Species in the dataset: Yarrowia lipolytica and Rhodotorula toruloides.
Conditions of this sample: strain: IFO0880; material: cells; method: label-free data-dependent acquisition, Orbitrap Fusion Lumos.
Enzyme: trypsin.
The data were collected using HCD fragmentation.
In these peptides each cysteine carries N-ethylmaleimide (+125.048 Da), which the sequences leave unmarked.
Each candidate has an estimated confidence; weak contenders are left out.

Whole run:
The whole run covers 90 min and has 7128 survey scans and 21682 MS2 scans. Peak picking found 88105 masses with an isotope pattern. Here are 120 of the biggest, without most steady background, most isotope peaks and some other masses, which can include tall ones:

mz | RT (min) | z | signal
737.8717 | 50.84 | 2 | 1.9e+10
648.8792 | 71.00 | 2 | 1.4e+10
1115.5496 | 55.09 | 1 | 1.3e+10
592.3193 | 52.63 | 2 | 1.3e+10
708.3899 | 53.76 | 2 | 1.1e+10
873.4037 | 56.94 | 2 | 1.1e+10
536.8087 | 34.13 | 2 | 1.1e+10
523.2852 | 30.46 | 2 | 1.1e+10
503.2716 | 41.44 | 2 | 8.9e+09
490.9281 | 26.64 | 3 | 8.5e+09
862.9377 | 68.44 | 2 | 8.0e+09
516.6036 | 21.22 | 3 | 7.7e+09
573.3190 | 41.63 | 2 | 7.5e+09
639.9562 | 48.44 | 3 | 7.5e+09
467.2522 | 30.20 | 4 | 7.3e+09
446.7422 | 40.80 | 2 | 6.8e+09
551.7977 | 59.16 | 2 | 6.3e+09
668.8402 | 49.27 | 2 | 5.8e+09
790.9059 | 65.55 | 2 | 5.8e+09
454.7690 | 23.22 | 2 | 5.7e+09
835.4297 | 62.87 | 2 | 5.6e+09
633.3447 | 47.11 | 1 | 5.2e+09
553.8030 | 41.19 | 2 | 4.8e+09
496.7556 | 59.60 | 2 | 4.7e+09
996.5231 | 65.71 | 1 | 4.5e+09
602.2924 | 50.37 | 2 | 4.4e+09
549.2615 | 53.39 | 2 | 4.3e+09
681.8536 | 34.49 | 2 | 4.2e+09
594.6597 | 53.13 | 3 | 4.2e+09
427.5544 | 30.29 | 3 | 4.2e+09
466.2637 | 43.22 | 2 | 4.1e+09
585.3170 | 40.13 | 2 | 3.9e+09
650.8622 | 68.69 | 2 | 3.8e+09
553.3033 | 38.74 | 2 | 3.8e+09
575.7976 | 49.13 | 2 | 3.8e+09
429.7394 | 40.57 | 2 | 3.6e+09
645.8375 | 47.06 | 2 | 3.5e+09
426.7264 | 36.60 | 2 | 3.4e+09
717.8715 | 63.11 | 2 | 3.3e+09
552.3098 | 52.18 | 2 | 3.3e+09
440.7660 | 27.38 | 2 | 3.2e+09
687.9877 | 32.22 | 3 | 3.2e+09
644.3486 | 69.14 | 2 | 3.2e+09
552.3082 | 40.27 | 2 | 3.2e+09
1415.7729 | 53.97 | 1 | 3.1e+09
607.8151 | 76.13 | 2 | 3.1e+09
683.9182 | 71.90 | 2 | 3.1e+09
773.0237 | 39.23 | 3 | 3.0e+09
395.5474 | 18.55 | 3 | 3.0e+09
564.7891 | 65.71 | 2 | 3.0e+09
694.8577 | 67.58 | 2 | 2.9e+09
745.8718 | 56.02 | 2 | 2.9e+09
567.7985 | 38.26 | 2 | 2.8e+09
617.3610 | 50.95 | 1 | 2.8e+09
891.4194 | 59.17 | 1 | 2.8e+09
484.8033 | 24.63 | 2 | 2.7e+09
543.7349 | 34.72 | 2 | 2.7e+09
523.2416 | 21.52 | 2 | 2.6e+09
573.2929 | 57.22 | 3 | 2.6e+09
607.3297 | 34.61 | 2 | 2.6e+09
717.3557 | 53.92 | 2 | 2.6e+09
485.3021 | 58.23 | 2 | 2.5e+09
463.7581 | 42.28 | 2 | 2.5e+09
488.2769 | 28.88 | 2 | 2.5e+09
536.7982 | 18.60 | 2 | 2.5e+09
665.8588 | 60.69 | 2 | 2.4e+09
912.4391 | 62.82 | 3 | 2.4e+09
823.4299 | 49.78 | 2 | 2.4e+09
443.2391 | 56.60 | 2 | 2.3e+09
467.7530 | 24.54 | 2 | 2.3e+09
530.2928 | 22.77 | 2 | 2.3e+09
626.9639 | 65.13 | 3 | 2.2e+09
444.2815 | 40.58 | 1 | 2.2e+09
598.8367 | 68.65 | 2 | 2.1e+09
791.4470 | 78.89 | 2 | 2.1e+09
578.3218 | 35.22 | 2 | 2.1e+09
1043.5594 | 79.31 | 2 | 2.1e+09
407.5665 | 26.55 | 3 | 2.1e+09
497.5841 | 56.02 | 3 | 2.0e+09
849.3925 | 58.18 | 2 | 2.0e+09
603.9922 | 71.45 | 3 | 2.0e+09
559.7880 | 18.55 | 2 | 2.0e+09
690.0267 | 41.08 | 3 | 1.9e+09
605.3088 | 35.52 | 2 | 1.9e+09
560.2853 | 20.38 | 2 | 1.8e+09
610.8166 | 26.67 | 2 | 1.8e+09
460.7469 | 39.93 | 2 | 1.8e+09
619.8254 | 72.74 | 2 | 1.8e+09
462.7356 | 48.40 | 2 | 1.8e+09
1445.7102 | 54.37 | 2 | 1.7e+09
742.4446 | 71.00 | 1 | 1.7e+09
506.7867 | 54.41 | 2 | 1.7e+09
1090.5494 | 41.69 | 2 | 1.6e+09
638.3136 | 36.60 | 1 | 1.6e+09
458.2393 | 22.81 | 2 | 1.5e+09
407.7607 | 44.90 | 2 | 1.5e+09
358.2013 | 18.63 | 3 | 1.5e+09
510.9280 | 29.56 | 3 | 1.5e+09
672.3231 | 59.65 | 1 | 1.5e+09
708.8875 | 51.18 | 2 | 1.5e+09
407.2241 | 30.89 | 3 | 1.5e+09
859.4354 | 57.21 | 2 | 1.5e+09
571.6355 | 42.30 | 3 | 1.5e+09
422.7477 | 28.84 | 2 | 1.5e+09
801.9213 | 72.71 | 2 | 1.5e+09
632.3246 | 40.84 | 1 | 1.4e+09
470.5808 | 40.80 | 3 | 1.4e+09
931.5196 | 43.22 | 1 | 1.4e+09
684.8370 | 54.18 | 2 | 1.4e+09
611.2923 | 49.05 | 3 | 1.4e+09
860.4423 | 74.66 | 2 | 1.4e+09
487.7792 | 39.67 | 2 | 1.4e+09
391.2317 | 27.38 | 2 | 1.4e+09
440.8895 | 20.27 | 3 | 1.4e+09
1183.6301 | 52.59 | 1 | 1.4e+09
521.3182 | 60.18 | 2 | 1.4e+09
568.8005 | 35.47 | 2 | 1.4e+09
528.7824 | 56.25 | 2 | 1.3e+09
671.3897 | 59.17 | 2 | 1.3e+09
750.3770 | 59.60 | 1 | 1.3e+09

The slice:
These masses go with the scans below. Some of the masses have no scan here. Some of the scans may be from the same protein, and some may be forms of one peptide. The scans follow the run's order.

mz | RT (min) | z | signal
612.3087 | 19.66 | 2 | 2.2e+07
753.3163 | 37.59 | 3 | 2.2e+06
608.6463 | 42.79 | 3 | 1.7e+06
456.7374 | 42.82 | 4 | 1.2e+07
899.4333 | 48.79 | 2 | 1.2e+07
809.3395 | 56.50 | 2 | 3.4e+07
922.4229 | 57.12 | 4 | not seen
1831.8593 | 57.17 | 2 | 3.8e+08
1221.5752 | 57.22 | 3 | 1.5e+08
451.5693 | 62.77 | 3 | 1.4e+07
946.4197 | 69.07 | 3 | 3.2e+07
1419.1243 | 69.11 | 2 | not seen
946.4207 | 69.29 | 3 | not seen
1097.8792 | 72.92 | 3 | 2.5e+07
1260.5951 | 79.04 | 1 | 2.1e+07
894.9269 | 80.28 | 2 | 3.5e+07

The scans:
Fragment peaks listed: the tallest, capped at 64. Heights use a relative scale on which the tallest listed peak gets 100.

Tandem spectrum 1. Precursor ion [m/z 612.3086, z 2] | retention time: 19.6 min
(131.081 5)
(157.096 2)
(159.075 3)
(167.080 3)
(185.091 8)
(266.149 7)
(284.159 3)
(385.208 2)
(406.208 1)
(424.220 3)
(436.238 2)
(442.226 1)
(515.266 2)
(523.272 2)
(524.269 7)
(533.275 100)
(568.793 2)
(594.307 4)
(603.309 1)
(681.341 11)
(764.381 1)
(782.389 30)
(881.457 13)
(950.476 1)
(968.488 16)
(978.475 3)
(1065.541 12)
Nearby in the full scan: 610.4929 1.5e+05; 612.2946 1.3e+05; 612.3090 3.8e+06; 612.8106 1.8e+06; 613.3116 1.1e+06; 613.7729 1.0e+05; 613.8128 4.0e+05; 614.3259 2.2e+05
Top candidate: SAPSVTSASSTTK [near certain, 99%]
Protein: Activator of Hsp90 ATPase (FGENESH: predicted gene_7.388, A0A0K3CHM7)
Interpreted peaks: y4 (436.238), y5 (523.272), y6 (594.307), y7 (681.341), y8 (782.389), y9 (881.457), y10 (968.488), y11 (1065.541), y11^2 (533.275), y12^2 (568.793), b2 (159.075), b5 (442.226), y8-H2O (764.381), y10-H2O (950.476), y11-H2O^2 (524.269), b5-H2O (424.220), a2 (131.081), p-H2O^2 (603.309), internal-PS-CO (157.096), internal-PS-H2O (167.080), internal-PS (185.091), internal-PSV-H2O (266.149), internal-PSV (284.159), internal-PSVT (385.208)

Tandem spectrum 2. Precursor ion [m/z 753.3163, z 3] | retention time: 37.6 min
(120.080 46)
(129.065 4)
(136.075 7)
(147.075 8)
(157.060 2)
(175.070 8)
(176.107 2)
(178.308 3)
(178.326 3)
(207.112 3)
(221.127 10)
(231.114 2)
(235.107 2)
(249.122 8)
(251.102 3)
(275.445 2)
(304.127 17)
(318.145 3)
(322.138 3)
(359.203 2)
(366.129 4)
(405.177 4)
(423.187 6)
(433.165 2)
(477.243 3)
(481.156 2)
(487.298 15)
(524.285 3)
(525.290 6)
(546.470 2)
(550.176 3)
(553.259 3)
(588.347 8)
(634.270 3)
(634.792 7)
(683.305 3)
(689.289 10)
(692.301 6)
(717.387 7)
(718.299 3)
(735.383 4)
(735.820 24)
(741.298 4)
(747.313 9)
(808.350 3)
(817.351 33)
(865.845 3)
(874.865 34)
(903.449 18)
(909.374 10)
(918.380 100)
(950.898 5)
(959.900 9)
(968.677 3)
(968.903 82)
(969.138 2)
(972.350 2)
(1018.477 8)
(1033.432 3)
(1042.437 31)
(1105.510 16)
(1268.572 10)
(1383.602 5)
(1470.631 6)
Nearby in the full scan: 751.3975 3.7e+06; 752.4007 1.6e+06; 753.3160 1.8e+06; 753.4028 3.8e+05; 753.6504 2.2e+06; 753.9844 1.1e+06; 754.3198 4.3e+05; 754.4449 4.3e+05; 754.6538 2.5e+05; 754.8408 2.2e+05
Top candidate: SSFTSDYSDYSDGEETPSRK [near certain, 99%]
Protein: ferric-chelate reductase (NADPH) (FGENESH: predicted gene_12.111, A0A0K3CNN1)
Interpreted peaks: y4 (487.298), y5 (588.347), y6 (717.387), y8 (903.449), y9 (1018.477), y10 (1105.510), y10^2 (553.259), y11 (1268.572), y11^2 (634.792), y12 (1383.602), y12^2 (692.301), y13 (1470.631), y13^2 (735.820), y14^2 (817.351), y15^2 (874.865), y16^2 (918.380), y17^2 (968.903), y18^2 (1042.437), b2 (175.070), b3 (322.138), b4 (423.187), y12-H2O^2 (683.305), y14-H2O^2 (808.350), y16-H2O^2 (909.374), y17-H2O^2 (959.900), y18-H2O^2 (1033.432), b2-H2O (157.060), b3-H2O (304.127), b4-H2O (405.177), b9-H2O (972.350), a2 (147.075), p-H2O^3 (747.313), internal-SF-CO (207.112), internal-FT-CO (221.127), internal-FT-H2O (231.114), internal-SF (235.107), internal-FT (249.122), internal-YS (251.102), internal-SDY (366.129), internal-DYSD (481.156), immonium F (120.080), immonium Y (136.075)

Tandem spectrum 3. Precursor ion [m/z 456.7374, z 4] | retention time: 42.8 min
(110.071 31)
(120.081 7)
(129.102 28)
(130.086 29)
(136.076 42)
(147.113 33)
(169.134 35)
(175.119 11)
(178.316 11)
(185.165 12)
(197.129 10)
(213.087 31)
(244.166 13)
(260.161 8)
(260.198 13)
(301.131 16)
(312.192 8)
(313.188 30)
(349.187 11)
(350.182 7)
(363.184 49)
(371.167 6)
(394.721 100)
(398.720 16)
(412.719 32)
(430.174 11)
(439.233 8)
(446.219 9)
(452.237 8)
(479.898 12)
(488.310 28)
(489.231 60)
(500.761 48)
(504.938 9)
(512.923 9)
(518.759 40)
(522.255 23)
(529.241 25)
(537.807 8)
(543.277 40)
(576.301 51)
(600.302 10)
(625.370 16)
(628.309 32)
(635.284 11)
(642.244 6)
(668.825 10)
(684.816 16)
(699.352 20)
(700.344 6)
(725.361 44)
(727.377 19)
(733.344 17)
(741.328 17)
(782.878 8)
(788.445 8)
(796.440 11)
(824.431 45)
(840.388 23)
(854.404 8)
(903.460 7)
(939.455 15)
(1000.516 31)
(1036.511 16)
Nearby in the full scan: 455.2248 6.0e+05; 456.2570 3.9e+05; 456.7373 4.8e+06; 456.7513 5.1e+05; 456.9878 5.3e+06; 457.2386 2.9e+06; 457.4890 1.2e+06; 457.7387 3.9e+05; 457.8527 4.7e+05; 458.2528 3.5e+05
Top candidate: PVDREQVPDYHEVIK [near certain, 99%]
Protein: FGENESH: predicted gene_2.191 protein (FGENESH: predicted gene_2.191, A0A0K3CDA2)
Interpreted peaks: y1 (147.113), y2 (260.198), y4 (488.310), y5 (625.370), y5^2 (313.188), y6^2 (394.721), y7 (903.460), y7^2 (452.237), y8 (1000.516), y8^2 (500.761), y12^3 (504.938), y13^3 (543.277), y14^3 (576.301), b2 (197.129), b6 (725.361), b6^2 (363.184), b7 (824.431), b7^2 (412.719), b9 (1036.511), b9^2 (518.759), b11^2 (668.825), b11^3 (446.219), b12^2 (733.344), b12^3 (489.231), b13^2 (782.878), b13^3 (522.255), y1-H2O (129.102), y1-NH3 (130.086), a2 (169.134), a7 (796.440), internal-PD (213.087), internal-YH (301.131), internal-YHE (430.174), internal-DREQ (529.241), internal-PDYHEV (741.328), immonium H (110.071), immonium Y (136.076)

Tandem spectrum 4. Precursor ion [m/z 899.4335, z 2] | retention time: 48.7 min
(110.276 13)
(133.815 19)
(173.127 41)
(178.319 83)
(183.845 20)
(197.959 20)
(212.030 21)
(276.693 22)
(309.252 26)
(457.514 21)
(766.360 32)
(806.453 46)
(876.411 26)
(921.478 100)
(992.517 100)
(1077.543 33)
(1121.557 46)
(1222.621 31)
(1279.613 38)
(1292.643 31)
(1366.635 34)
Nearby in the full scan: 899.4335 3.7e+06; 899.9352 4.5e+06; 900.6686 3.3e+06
Top candidate: SLSSGSGTEADAFLQTAR [very likely, 90%]
Protein: Activator of Hsp90 ATPase (FGENESH: predicted gene_7.388, A0A0K3CHM7)
Interpreted peaks: y7 (806.453), y8 (921.478), y9 (992.517), y10 (1121.557), y11 (1222.621), y12 (1279.613), y13 (1366.635), a2 (173.127)

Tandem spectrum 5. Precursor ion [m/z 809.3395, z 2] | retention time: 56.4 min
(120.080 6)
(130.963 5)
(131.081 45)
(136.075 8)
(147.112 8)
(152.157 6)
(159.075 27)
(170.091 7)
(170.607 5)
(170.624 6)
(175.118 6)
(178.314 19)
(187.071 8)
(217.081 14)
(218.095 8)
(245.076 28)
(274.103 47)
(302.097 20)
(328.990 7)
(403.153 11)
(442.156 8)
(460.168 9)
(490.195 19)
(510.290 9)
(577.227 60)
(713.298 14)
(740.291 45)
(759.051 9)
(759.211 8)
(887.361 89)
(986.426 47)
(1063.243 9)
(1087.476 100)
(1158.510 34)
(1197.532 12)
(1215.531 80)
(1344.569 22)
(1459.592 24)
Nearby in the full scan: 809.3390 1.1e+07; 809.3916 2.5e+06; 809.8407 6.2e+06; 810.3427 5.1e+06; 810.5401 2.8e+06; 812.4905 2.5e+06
Top candidate: SADEGATVFYSCDK [near certain, 99%]
Protein: DNA-directed RNA polymerase subunit (RHTO0S_27e01266g, A0A061BHS0)
Interpreted peaks: y1 (147.112), y3 (490.195), y4 (577.227), y5 (740.291), y6 (887.361), y7 (986.426), y8 (1087.476), y9 (1158.510), y10 (1215.531), y11 (1344.569), y12 (1459.592), b2 (159.075), b3 (274.103), b5 (460.168), y10-H2O (1197.532), b5-H2O (442.156), b8-H2O (713.298), a2 (131.081), internal-AD (187.071), internal-DE-CO (217.081), internal-DE (245.076), internal-DEG (302.097), immonium F (120.080), immonium Y (136.075)

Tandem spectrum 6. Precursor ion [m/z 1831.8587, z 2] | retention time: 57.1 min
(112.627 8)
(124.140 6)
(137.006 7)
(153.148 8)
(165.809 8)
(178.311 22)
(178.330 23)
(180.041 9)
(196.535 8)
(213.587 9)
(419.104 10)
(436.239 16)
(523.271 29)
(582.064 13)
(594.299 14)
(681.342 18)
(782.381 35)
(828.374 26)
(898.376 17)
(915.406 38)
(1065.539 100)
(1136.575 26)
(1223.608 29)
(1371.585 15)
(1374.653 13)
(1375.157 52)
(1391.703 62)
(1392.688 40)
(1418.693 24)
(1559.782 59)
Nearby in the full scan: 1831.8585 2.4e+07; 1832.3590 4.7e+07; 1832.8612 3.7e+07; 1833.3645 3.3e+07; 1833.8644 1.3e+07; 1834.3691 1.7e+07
Against scan 1, the neutral mass is about 2439.10 Da heavier. The peaks in common include that scan's y4, y5, y6, y7, y8 and y11.
Top candidate: DLLDDANASPSGSGASTPATSSTPAPASAPSVTSASSTTK [very likely, 90%]
Protein: Activator of Hsp90 ATPase (FGENESH: predicted gene_7.388, A0A0K3CHM7)
Interpreted peaks: y4 (436.239), y5 (523.271), y6 (594.299), y7 (681.342), y8 (782.381), y11 (1065.539), y12 (1136.575), y13 (1223.608), y15 (1391.703), y17 (1559.782), y31^2 (1374.653), b8 (828.374), b9 (915.406), b15 (1371.585), b9-NH3 (898.376)

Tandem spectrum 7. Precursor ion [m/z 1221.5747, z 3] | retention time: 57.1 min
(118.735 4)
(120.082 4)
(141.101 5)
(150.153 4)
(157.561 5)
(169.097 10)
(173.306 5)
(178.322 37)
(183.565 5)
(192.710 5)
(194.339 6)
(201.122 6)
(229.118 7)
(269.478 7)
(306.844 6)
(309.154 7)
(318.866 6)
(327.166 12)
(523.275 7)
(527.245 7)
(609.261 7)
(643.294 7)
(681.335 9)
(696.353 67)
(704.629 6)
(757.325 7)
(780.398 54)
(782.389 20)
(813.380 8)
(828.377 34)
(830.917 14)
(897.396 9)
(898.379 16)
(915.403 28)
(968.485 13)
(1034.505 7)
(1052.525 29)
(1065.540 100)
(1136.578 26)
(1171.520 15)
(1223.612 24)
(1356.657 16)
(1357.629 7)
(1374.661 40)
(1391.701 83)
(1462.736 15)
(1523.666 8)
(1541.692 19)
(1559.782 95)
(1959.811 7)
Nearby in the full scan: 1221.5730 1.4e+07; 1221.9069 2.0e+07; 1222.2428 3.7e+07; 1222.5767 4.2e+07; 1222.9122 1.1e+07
Same neutral mass as scan 6, at another charge and at about the same time. Shared peaks include that scan's y7, y8, y11, y12, y13, y15, y17 and y31^2.
Top candidate: DLLDDANASPSGSGASTPATSSTPAPASAPSVTSASSTTK [very likely, 90%]
Protein: Activator of Hsp90 ATPase (FGENESH: predicted gene_7.388, A0A0K3CHM7)
Interpreted peaks: y5 (523.275), y7 (681.335), y8 (782.389), y10 (968.485), y11 (1065.540), y12 (1136.578), y13 (1223.612), y15 (1391.701), y15^2 (696.353), y16 (1462.736), y17 (1559.782), y17^2 (780.398), y18^2 (830.917), y23^2 (1052.525), y31^2 (1374.661), b2 (229.118), b6 (643.294), b8 (828.377), b9 (915.403), b9-H2O (897.396), b9-NH3 (898.379), a2 (201.122), internal-PA-CO (141.101), internal-PA (169.097), internal-APAS (327.166)

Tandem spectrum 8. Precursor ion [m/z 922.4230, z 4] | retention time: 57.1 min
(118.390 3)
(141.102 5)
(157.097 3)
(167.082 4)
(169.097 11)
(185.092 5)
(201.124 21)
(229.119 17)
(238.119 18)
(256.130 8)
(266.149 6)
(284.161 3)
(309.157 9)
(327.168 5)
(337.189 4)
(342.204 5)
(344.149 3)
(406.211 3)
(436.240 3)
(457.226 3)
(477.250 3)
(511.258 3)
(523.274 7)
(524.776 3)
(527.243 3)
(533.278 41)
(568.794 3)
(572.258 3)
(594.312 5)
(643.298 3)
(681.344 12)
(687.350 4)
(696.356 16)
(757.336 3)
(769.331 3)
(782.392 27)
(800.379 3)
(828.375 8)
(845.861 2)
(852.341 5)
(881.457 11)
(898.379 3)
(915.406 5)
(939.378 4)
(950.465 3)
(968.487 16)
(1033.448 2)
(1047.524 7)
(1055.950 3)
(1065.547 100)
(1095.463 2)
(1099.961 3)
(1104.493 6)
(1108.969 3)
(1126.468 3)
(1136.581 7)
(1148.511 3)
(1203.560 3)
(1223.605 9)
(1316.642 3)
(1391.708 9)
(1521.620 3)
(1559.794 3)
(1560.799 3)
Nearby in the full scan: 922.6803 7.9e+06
Top candidate: no confident match

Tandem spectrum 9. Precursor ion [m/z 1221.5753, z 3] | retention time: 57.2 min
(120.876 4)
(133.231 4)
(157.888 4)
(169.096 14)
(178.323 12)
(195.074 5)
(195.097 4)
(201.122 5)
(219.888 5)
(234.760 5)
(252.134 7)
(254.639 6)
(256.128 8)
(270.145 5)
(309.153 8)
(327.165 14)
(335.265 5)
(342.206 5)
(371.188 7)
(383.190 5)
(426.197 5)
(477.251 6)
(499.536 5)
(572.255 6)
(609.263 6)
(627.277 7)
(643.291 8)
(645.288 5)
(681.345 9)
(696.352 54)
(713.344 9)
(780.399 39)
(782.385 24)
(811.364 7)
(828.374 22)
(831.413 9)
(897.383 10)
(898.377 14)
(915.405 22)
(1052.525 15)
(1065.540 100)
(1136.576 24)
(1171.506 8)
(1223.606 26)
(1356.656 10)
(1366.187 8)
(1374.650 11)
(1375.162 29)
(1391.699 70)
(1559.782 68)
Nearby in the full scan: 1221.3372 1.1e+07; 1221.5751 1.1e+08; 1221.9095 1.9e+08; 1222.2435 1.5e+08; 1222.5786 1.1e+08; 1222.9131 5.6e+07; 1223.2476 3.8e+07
Same neutral mass as scan 6, at another charge and at about the same time. Recurring here: scan 6's y7, y8, y11, y12, y13, y15, y17 and y31^2.
Top candidate: DLLDDANASPSGSGASTPATSSTPAPASAPSVTSASSTTK [very likely, 90%]
Protein: Activator of Hsp90 ATPase (FGENESH: predicted gene_7.388, A0A0K3CHM7)
Interpreted peaks: y7 (681.345), y8 (782.385), y11 (1065.540), y12 (1136.576), y13 (1223.606), y15 (1391.699), y15^2 (696.352), y17 (1559.782), y17^2 (780.399), y23^2 (1052.525), y31^2 (1374.650), b3 (342.206), b5 (572.255), b6 (643.291), b8 (828.374), b9 (915.405), y8-NH3^2 (383.190), b9-H2O (897.383), b9-NH3 (898.377), a2 (201.122), internal-PA (169.096), internal-TPA-H2O (252.134), internal-ASP (256.128), internal-TPA (270.145), internal-APAS (327.165), y31^2 isotope (1375.162)

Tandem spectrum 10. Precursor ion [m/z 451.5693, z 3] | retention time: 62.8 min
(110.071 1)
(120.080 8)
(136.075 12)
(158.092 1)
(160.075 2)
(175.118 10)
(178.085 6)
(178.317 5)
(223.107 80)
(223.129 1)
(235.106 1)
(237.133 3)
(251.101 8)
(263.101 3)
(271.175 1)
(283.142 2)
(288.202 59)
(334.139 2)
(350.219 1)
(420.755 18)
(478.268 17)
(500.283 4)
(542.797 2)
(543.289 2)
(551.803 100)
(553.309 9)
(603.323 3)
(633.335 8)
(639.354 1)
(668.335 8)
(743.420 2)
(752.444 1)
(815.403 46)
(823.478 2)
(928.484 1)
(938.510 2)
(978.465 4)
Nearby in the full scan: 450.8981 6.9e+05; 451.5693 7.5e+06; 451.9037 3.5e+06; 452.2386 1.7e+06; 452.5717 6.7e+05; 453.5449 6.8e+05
Top candidate: SYFDALRPDLR [near certain, 99%]
Protein: FGENESH: predicted gene_2.191 protein (FGENESH: predicted gene_2.191, A0A0K3CDA2)
Interpreted peaks: y1 (175.118), y2 (288.202), y4 (500.283), y7^2 (420.755), y8^2 (478.268), y9^2 (551.803), y10^2 (633.335), b2 (251.101), y1-NH3 (158.092), y2-NH3 (271.175), y5-NH3 (639.354), y6-NH3 (752.444), y7-NH3 (823.478), y8-NH3 (938.510), y9-H2O^2 (542.797), y9-NH3^2 (543.289), a2 (223.107), internal-FD-CO (235.106), internal-FD (263.101), internal-FDA (334.139), immonium F (120.080), immonium Y (136.075)

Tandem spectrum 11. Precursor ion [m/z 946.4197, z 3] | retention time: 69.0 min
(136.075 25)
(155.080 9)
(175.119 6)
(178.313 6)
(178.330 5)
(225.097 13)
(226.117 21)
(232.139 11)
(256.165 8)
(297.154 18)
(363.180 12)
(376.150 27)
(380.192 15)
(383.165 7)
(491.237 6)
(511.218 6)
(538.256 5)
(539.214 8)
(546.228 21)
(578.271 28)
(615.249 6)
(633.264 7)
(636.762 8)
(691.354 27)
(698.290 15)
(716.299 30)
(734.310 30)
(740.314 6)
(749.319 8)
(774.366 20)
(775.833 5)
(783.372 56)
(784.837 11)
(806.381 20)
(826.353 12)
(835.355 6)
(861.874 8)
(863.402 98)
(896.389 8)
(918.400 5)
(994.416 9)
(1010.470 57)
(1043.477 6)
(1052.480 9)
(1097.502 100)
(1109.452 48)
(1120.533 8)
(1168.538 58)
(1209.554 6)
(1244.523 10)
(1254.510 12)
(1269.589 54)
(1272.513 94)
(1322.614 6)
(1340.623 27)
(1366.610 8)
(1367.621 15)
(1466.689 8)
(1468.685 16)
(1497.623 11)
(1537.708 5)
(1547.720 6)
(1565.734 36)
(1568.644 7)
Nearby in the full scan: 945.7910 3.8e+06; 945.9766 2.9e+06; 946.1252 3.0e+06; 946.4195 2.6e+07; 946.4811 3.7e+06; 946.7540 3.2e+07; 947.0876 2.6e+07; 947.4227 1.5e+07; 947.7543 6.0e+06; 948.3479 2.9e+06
Top candidate: SHSAYSTPYDYPGAATASFGDLSQMGR [near certain, 99%]
Protein: ferric-chelate reductase (NADPH) (FGENESH: predicted gene_12.111, A0A0K3CNN1)
Interpreted peaks: y1 (175.119), y2 (232.139), y3 (363.180), y4 (491.237), y5 (578.271), y6 (691.354), y7 (806.381), y8 (863.402), y9 (1010.470), y10 (1097.502), y11 (1168.538), y12 (1269.589), y13 (1340.623), y15 (1468.685), y16 (1565.734), y16^2 (783.372), y20^2 (1052.480), b2 (225.097), b4 (383.165), b5 (546.228), b6 (633.264), b7 (734.310), b9 (994.416), b10 (1109.452), b11 (1272.513), b11^2 (636.762), b14 (1497.623), b14^2 (749.319), b15^2 (784.837), b16^2 (835.355), y13-H2O (1322.614), y16-H2O (1547.720), y16-H2O^2 (774.366), y20-H2O^2 (1043.477), y26-H2O^2 (1366.610), b6-H2O (615.249), b7-H2O (716.299), b11-H2O (1254.510), b14-H2O^2 (740.314), b15-H2O^2 (775.833), b16-H2O^2 (826.353), b17-H2O^2 (861.874), a11 (1244.523), internal-PG (155.080), internal-PGA (226.117), internal-PGAA (297.154), internal-PYD (376.150), internal-PYDY (539.214), immonium Y (136.075)

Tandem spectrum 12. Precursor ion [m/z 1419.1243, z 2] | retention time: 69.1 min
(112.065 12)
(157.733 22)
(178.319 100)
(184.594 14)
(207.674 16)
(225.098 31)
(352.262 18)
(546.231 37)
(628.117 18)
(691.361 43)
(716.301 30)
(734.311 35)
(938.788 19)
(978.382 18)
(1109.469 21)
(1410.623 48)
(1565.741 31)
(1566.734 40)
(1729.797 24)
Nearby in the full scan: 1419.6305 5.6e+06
Same neutral mass as scan 11, in a different charge state and at about the same time. Shared peaks include that scan's b2, b5, b7, y6 and y16.
Top candidate: SHSAYSTPYDYPGAATASFGDLSQMGR [toss-up, 60%]; other [toss-up, 40%]
Protein: ferric-chelate reductase (NADPH) (FGENESH: predicted gene_12.111, A0A0K3CNN1), if the peptide is right
Interpreted peaks: y6 (691.361), y16 (1565.741), b2 (225.098), b5 (546.231), b7 (734.311), b7-H2O (716.301), p-NH3^2 (1410.623), y16 isotope (1566.734)

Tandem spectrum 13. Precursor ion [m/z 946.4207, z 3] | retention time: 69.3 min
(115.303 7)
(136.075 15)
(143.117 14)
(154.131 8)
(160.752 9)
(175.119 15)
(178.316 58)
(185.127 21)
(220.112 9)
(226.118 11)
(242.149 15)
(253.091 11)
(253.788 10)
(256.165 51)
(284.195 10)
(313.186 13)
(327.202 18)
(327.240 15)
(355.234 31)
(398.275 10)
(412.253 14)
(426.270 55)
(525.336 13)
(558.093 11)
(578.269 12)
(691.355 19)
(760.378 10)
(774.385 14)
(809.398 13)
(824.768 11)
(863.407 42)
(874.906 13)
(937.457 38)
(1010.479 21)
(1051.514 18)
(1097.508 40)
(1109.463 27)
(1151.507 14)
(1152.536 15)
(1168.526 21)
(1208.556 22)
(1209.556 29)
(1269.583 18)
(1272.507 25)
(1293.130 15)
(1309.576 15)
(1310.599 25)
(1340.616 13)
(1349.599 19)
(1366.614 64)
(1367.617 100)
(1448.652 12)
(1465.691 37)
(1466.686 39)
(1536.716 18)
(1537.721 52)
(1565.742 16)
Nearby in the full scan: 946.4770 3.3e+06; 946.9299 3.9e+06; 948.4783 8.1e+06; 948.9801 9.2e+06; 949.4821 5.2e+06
Same precursor as scan 11 and at about the same time. Recurring here: scan 11's y6, y8, y9, y10, y11, y12, y13 and y16.
Top candidate: SHSAYSTPYDYPGAATASFGDLSQMGR [very likely, 90%]
Protein: ferric-chelate reductase (NADPH) (FGENESH: predicted gene_12.111, A0A0K3CNN1)
Interpreted peaks: y1 (175.119), y5 (578.269), y6 (691.355), y8 (863.407), y9 (1010.479), y10 (1097.508), y11 (1168.526), y12 (1269.583), y13 (1340.616), y16 (1565.742), b10 (1109.463), b11 (1272.507), y11-NH3 (1151.507), y26-H2O^2 (1366.614), internal-PGA (226.118), immonium Y (136.075)
Further peaks fit a co-eluting peptide: ALAVAVGTGYAYETTFEK/2 at m/z 945.98, with b2 (185.127), b3 (256.165), b4 (355.234), b5 (426.270), b6 (525.336), y10 (1208.556), y13 (1465.691), y14 (1536.716)

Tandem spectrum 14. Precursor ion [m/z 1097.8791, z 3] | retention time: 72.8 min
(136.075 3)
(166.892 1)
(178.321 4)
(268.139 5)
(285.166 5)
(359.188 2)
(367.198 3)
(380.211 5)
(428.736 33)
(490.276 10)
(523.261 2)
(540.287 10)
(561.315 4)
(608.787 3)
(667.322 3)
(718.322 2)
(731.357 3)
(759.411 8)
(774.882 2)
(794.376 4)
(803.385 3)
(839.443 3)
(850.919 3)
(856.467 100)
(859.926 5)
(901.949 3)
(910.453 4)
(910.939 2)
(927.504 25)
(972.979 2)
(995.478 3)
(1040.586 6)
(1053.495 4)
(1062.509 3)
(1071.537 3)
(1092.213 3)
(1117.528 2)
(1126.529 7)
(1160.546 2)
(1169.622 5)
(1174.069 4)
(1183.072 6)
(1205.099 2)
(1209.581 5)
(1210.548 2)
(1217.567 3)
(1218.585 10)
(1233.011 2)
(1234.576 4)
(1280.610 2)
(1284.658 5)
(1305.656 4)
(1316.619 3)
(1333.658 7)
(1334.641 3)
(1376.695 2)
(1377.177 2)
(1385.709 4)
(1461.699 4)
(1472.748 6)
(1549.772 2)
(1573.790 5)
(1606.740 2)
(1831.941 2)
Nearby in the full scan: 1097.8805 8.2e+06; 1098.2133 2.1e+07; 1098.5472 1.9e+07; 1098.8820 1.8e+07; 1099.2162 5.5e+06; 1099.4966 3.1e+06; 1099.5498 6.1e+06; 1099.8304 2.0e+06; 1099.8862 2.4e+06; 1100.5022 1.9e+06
Top candidate: QRPSAPPYSSYVGASGLTSTDELAPPTAPFAR [near certain, 99%]
Protein: ferric-chelate reductase (NADPH) (FGENESH: predicted gene_12.111, A0A0K3CNN1)
Interpreted peaks: y4 (490.276), y5 (561.315), y7 (759.411), y7^2 (380.211), y8 (856.467), y8^2 (428.736), y9 (927.504), y10 (1040.586), y11 (1169.622), y12 (1284.658), y13 (1385.709), y14 (1472.748), y15 (1573.790), y27^2 (1376.695), b2 (285.166), b5 (540.287), b10 (1071.537), b11 (1234.576), b12 (1333.658), b12^2 (667.322), b14 (1461.699), b14^2 (731.357), b15^2 (774.882), b16^2 (803.385), b17^2 (859.926), b18^2 (910.453), b22^2 (1126.529), b23^2 (1183.072), b24^2 (1218.585), y8-NH3 (839.443), b2-NH3 (268.139), b5-NH3 (523.261), b7-NH3^2 (359.188), b10-H2O (1053.495), b11-NH3 (1217.567), b11-H2O^2 (608.787), b12-NH3 (1316.619), b16-H2O^2 (794.376), b17-H2O^2 (850.919), b18-NH3^2 (901.949), b20-H2O^2 (995.478), b22-H2O^2 (1117.528), b23-H2O^2 (1174.069), b24-H2O^2 (1209.581), a12 (1305.656), p-NH3^3 (1092.213), internal-APPT (367.198), immonium Y (136.075)

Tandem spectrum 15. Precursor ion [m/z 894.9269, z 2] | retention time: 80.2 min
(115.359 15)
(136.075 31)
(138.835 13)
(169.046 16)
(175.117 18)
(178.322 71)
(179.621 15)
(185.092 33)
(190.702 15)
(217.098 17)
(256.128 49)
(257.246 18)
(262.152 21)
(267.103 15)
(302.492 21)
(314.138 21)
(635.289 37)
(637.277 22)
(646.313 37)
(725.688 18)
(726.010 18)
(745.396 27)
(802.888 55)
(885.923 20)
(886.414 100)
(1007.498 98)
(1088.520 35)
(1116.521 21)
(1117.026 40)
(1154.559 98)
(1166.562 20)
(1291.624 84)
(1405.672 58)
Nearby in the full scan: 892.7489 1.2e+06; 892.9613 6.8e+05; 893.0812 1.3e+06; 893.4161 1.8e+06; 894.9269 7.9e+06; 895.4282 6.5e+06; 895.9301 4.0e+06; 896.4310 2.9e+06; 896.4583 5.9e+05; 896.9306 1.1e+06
Top candidate: (ac)-AAAQNHFGSLIFCSR [near certain, 99%]
Protein: DNA-directed RNA polymerase subunit (RHTO0S_27e01266g, A0A061BHS0)
Interpreted peaks: y1 (175.117), y2 (262.152), y4 (637.277), y8 (1007.498), y9 (1154.559), y10 (1291.624), y10^2 (646.313), y11 (1405.672), y13^2 (802.888), b2 (185.092), b3 (256.128), b6 (635.289), p-H2O^2 (885.923), p-NH3^2 (886.414)

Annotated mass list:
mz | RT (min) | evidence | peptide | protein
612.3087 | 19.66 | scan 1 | SAPSVTSASSTTK | Activator of Hsp90 ATPase (A0A0K3CHM7)
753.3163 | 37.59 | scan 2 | SSFTSDYSDYSDGEETPSRK | ferric-chelate reductase (NADPH) (A0A0K3CNN1)
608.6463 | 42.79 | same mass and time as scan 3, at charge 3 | PVDREQVPDYHEVIK | FGENESH: predicted gene_2.191 protein (A0A0K3CDA2)
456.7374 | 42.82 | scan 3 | PVDREQVPDYHEVIK | FGENESH: predicted gene_2.191 protein (A0A0K3CDA2)
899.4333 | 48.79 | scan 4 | SLSSGSGTEADAFLQTAR | Activator of Hsp90 ATPase (A0A0K3CHM7)
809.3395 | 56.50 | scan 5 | SADEGATVFYSCDK | DNA-directed RNA polymerase subunit (A0A061BHS0)
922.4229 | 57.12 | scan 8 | not assigned | -
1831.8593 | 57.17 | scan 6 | DLLDDANASPSGSGASTPATSSTPAPASAPSVTSASSTTK | Activator of Hsp90 ATPase (A0A0K3CHM7)
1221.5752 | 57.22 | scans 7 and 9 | DLLDDANASPSGSGASTPATSSTPAPASAPSVTSASSTTK | Activator of Hsp90 ATPase (A0A0K3CHM7)
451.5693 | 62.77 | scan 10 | SYFDALRPDLR | FGENESH: predicted gene_2.191 protein (A0A0K3CDA2)
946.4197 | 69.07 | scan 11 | SHSAYSTPYDYPGAATASFGDLSQMGR | ferric-chelate reductase (NADPH) (A0A0K3CNN1)
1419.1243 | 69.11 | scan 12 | SHSAYSTPYDYPGAATASFGDLSQMGR (uncertain) | ferric-chelate reductase (NADPH) (A0A0K3CNN1), if the peptide is right
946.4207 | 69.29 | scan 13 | SHSAYSTPYDYPGAATASFGDLSQMGR | ferric-chelate reductase (NADPH) (A0A0K3CNN1)
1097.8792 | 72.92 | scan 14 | QRPSAPPYSSYVGASGLTSTDELAPPTAPFAR | ferric-chelate reductase (NADPH) (A0A0K3CNN1)
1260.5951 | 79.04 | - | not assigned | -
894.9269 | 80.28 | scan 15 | (ac)-AAAQNHFGSLIFCSR | DNA-directed RNA polymerase subunit (A0A061BHS0)

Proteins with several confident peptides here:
- Scans 1, 4, 6, 7 and 9: 3 peptides of Activator of Hsp90 ATPase (FGENESH: predicted gene_7.388, A0A0K3CHM7). These scans cover residues 104-121 and 146-185 of its 326 residues.
- Scans 2, 11, 13 and 14: 3 peptides of ferric-chelate reductase (NADPH) (FGENESH: predicted gene_12.111, A0A0K3CNN1). These scans cover residues 767-798, 809-828 and 928-954 of its 1111 residues. Scan 12 may belong here too.
- Scans 3 and 10: 2 peptides of FGENESH: predicted gene_2.191 protein (FGENESH: predicted gene_2.191, A0A0K3CDA2). These scans cover residues 487-501 and 1124-1134 of its 1182 residues.
- Scans 5 and 15: 2 peptides of DNA-directed RNA polymerase subunit (RHTO0S_27e01266g, A0A061BHS0). These scans cover residues 2-16 and 104-117 of its 126 residues.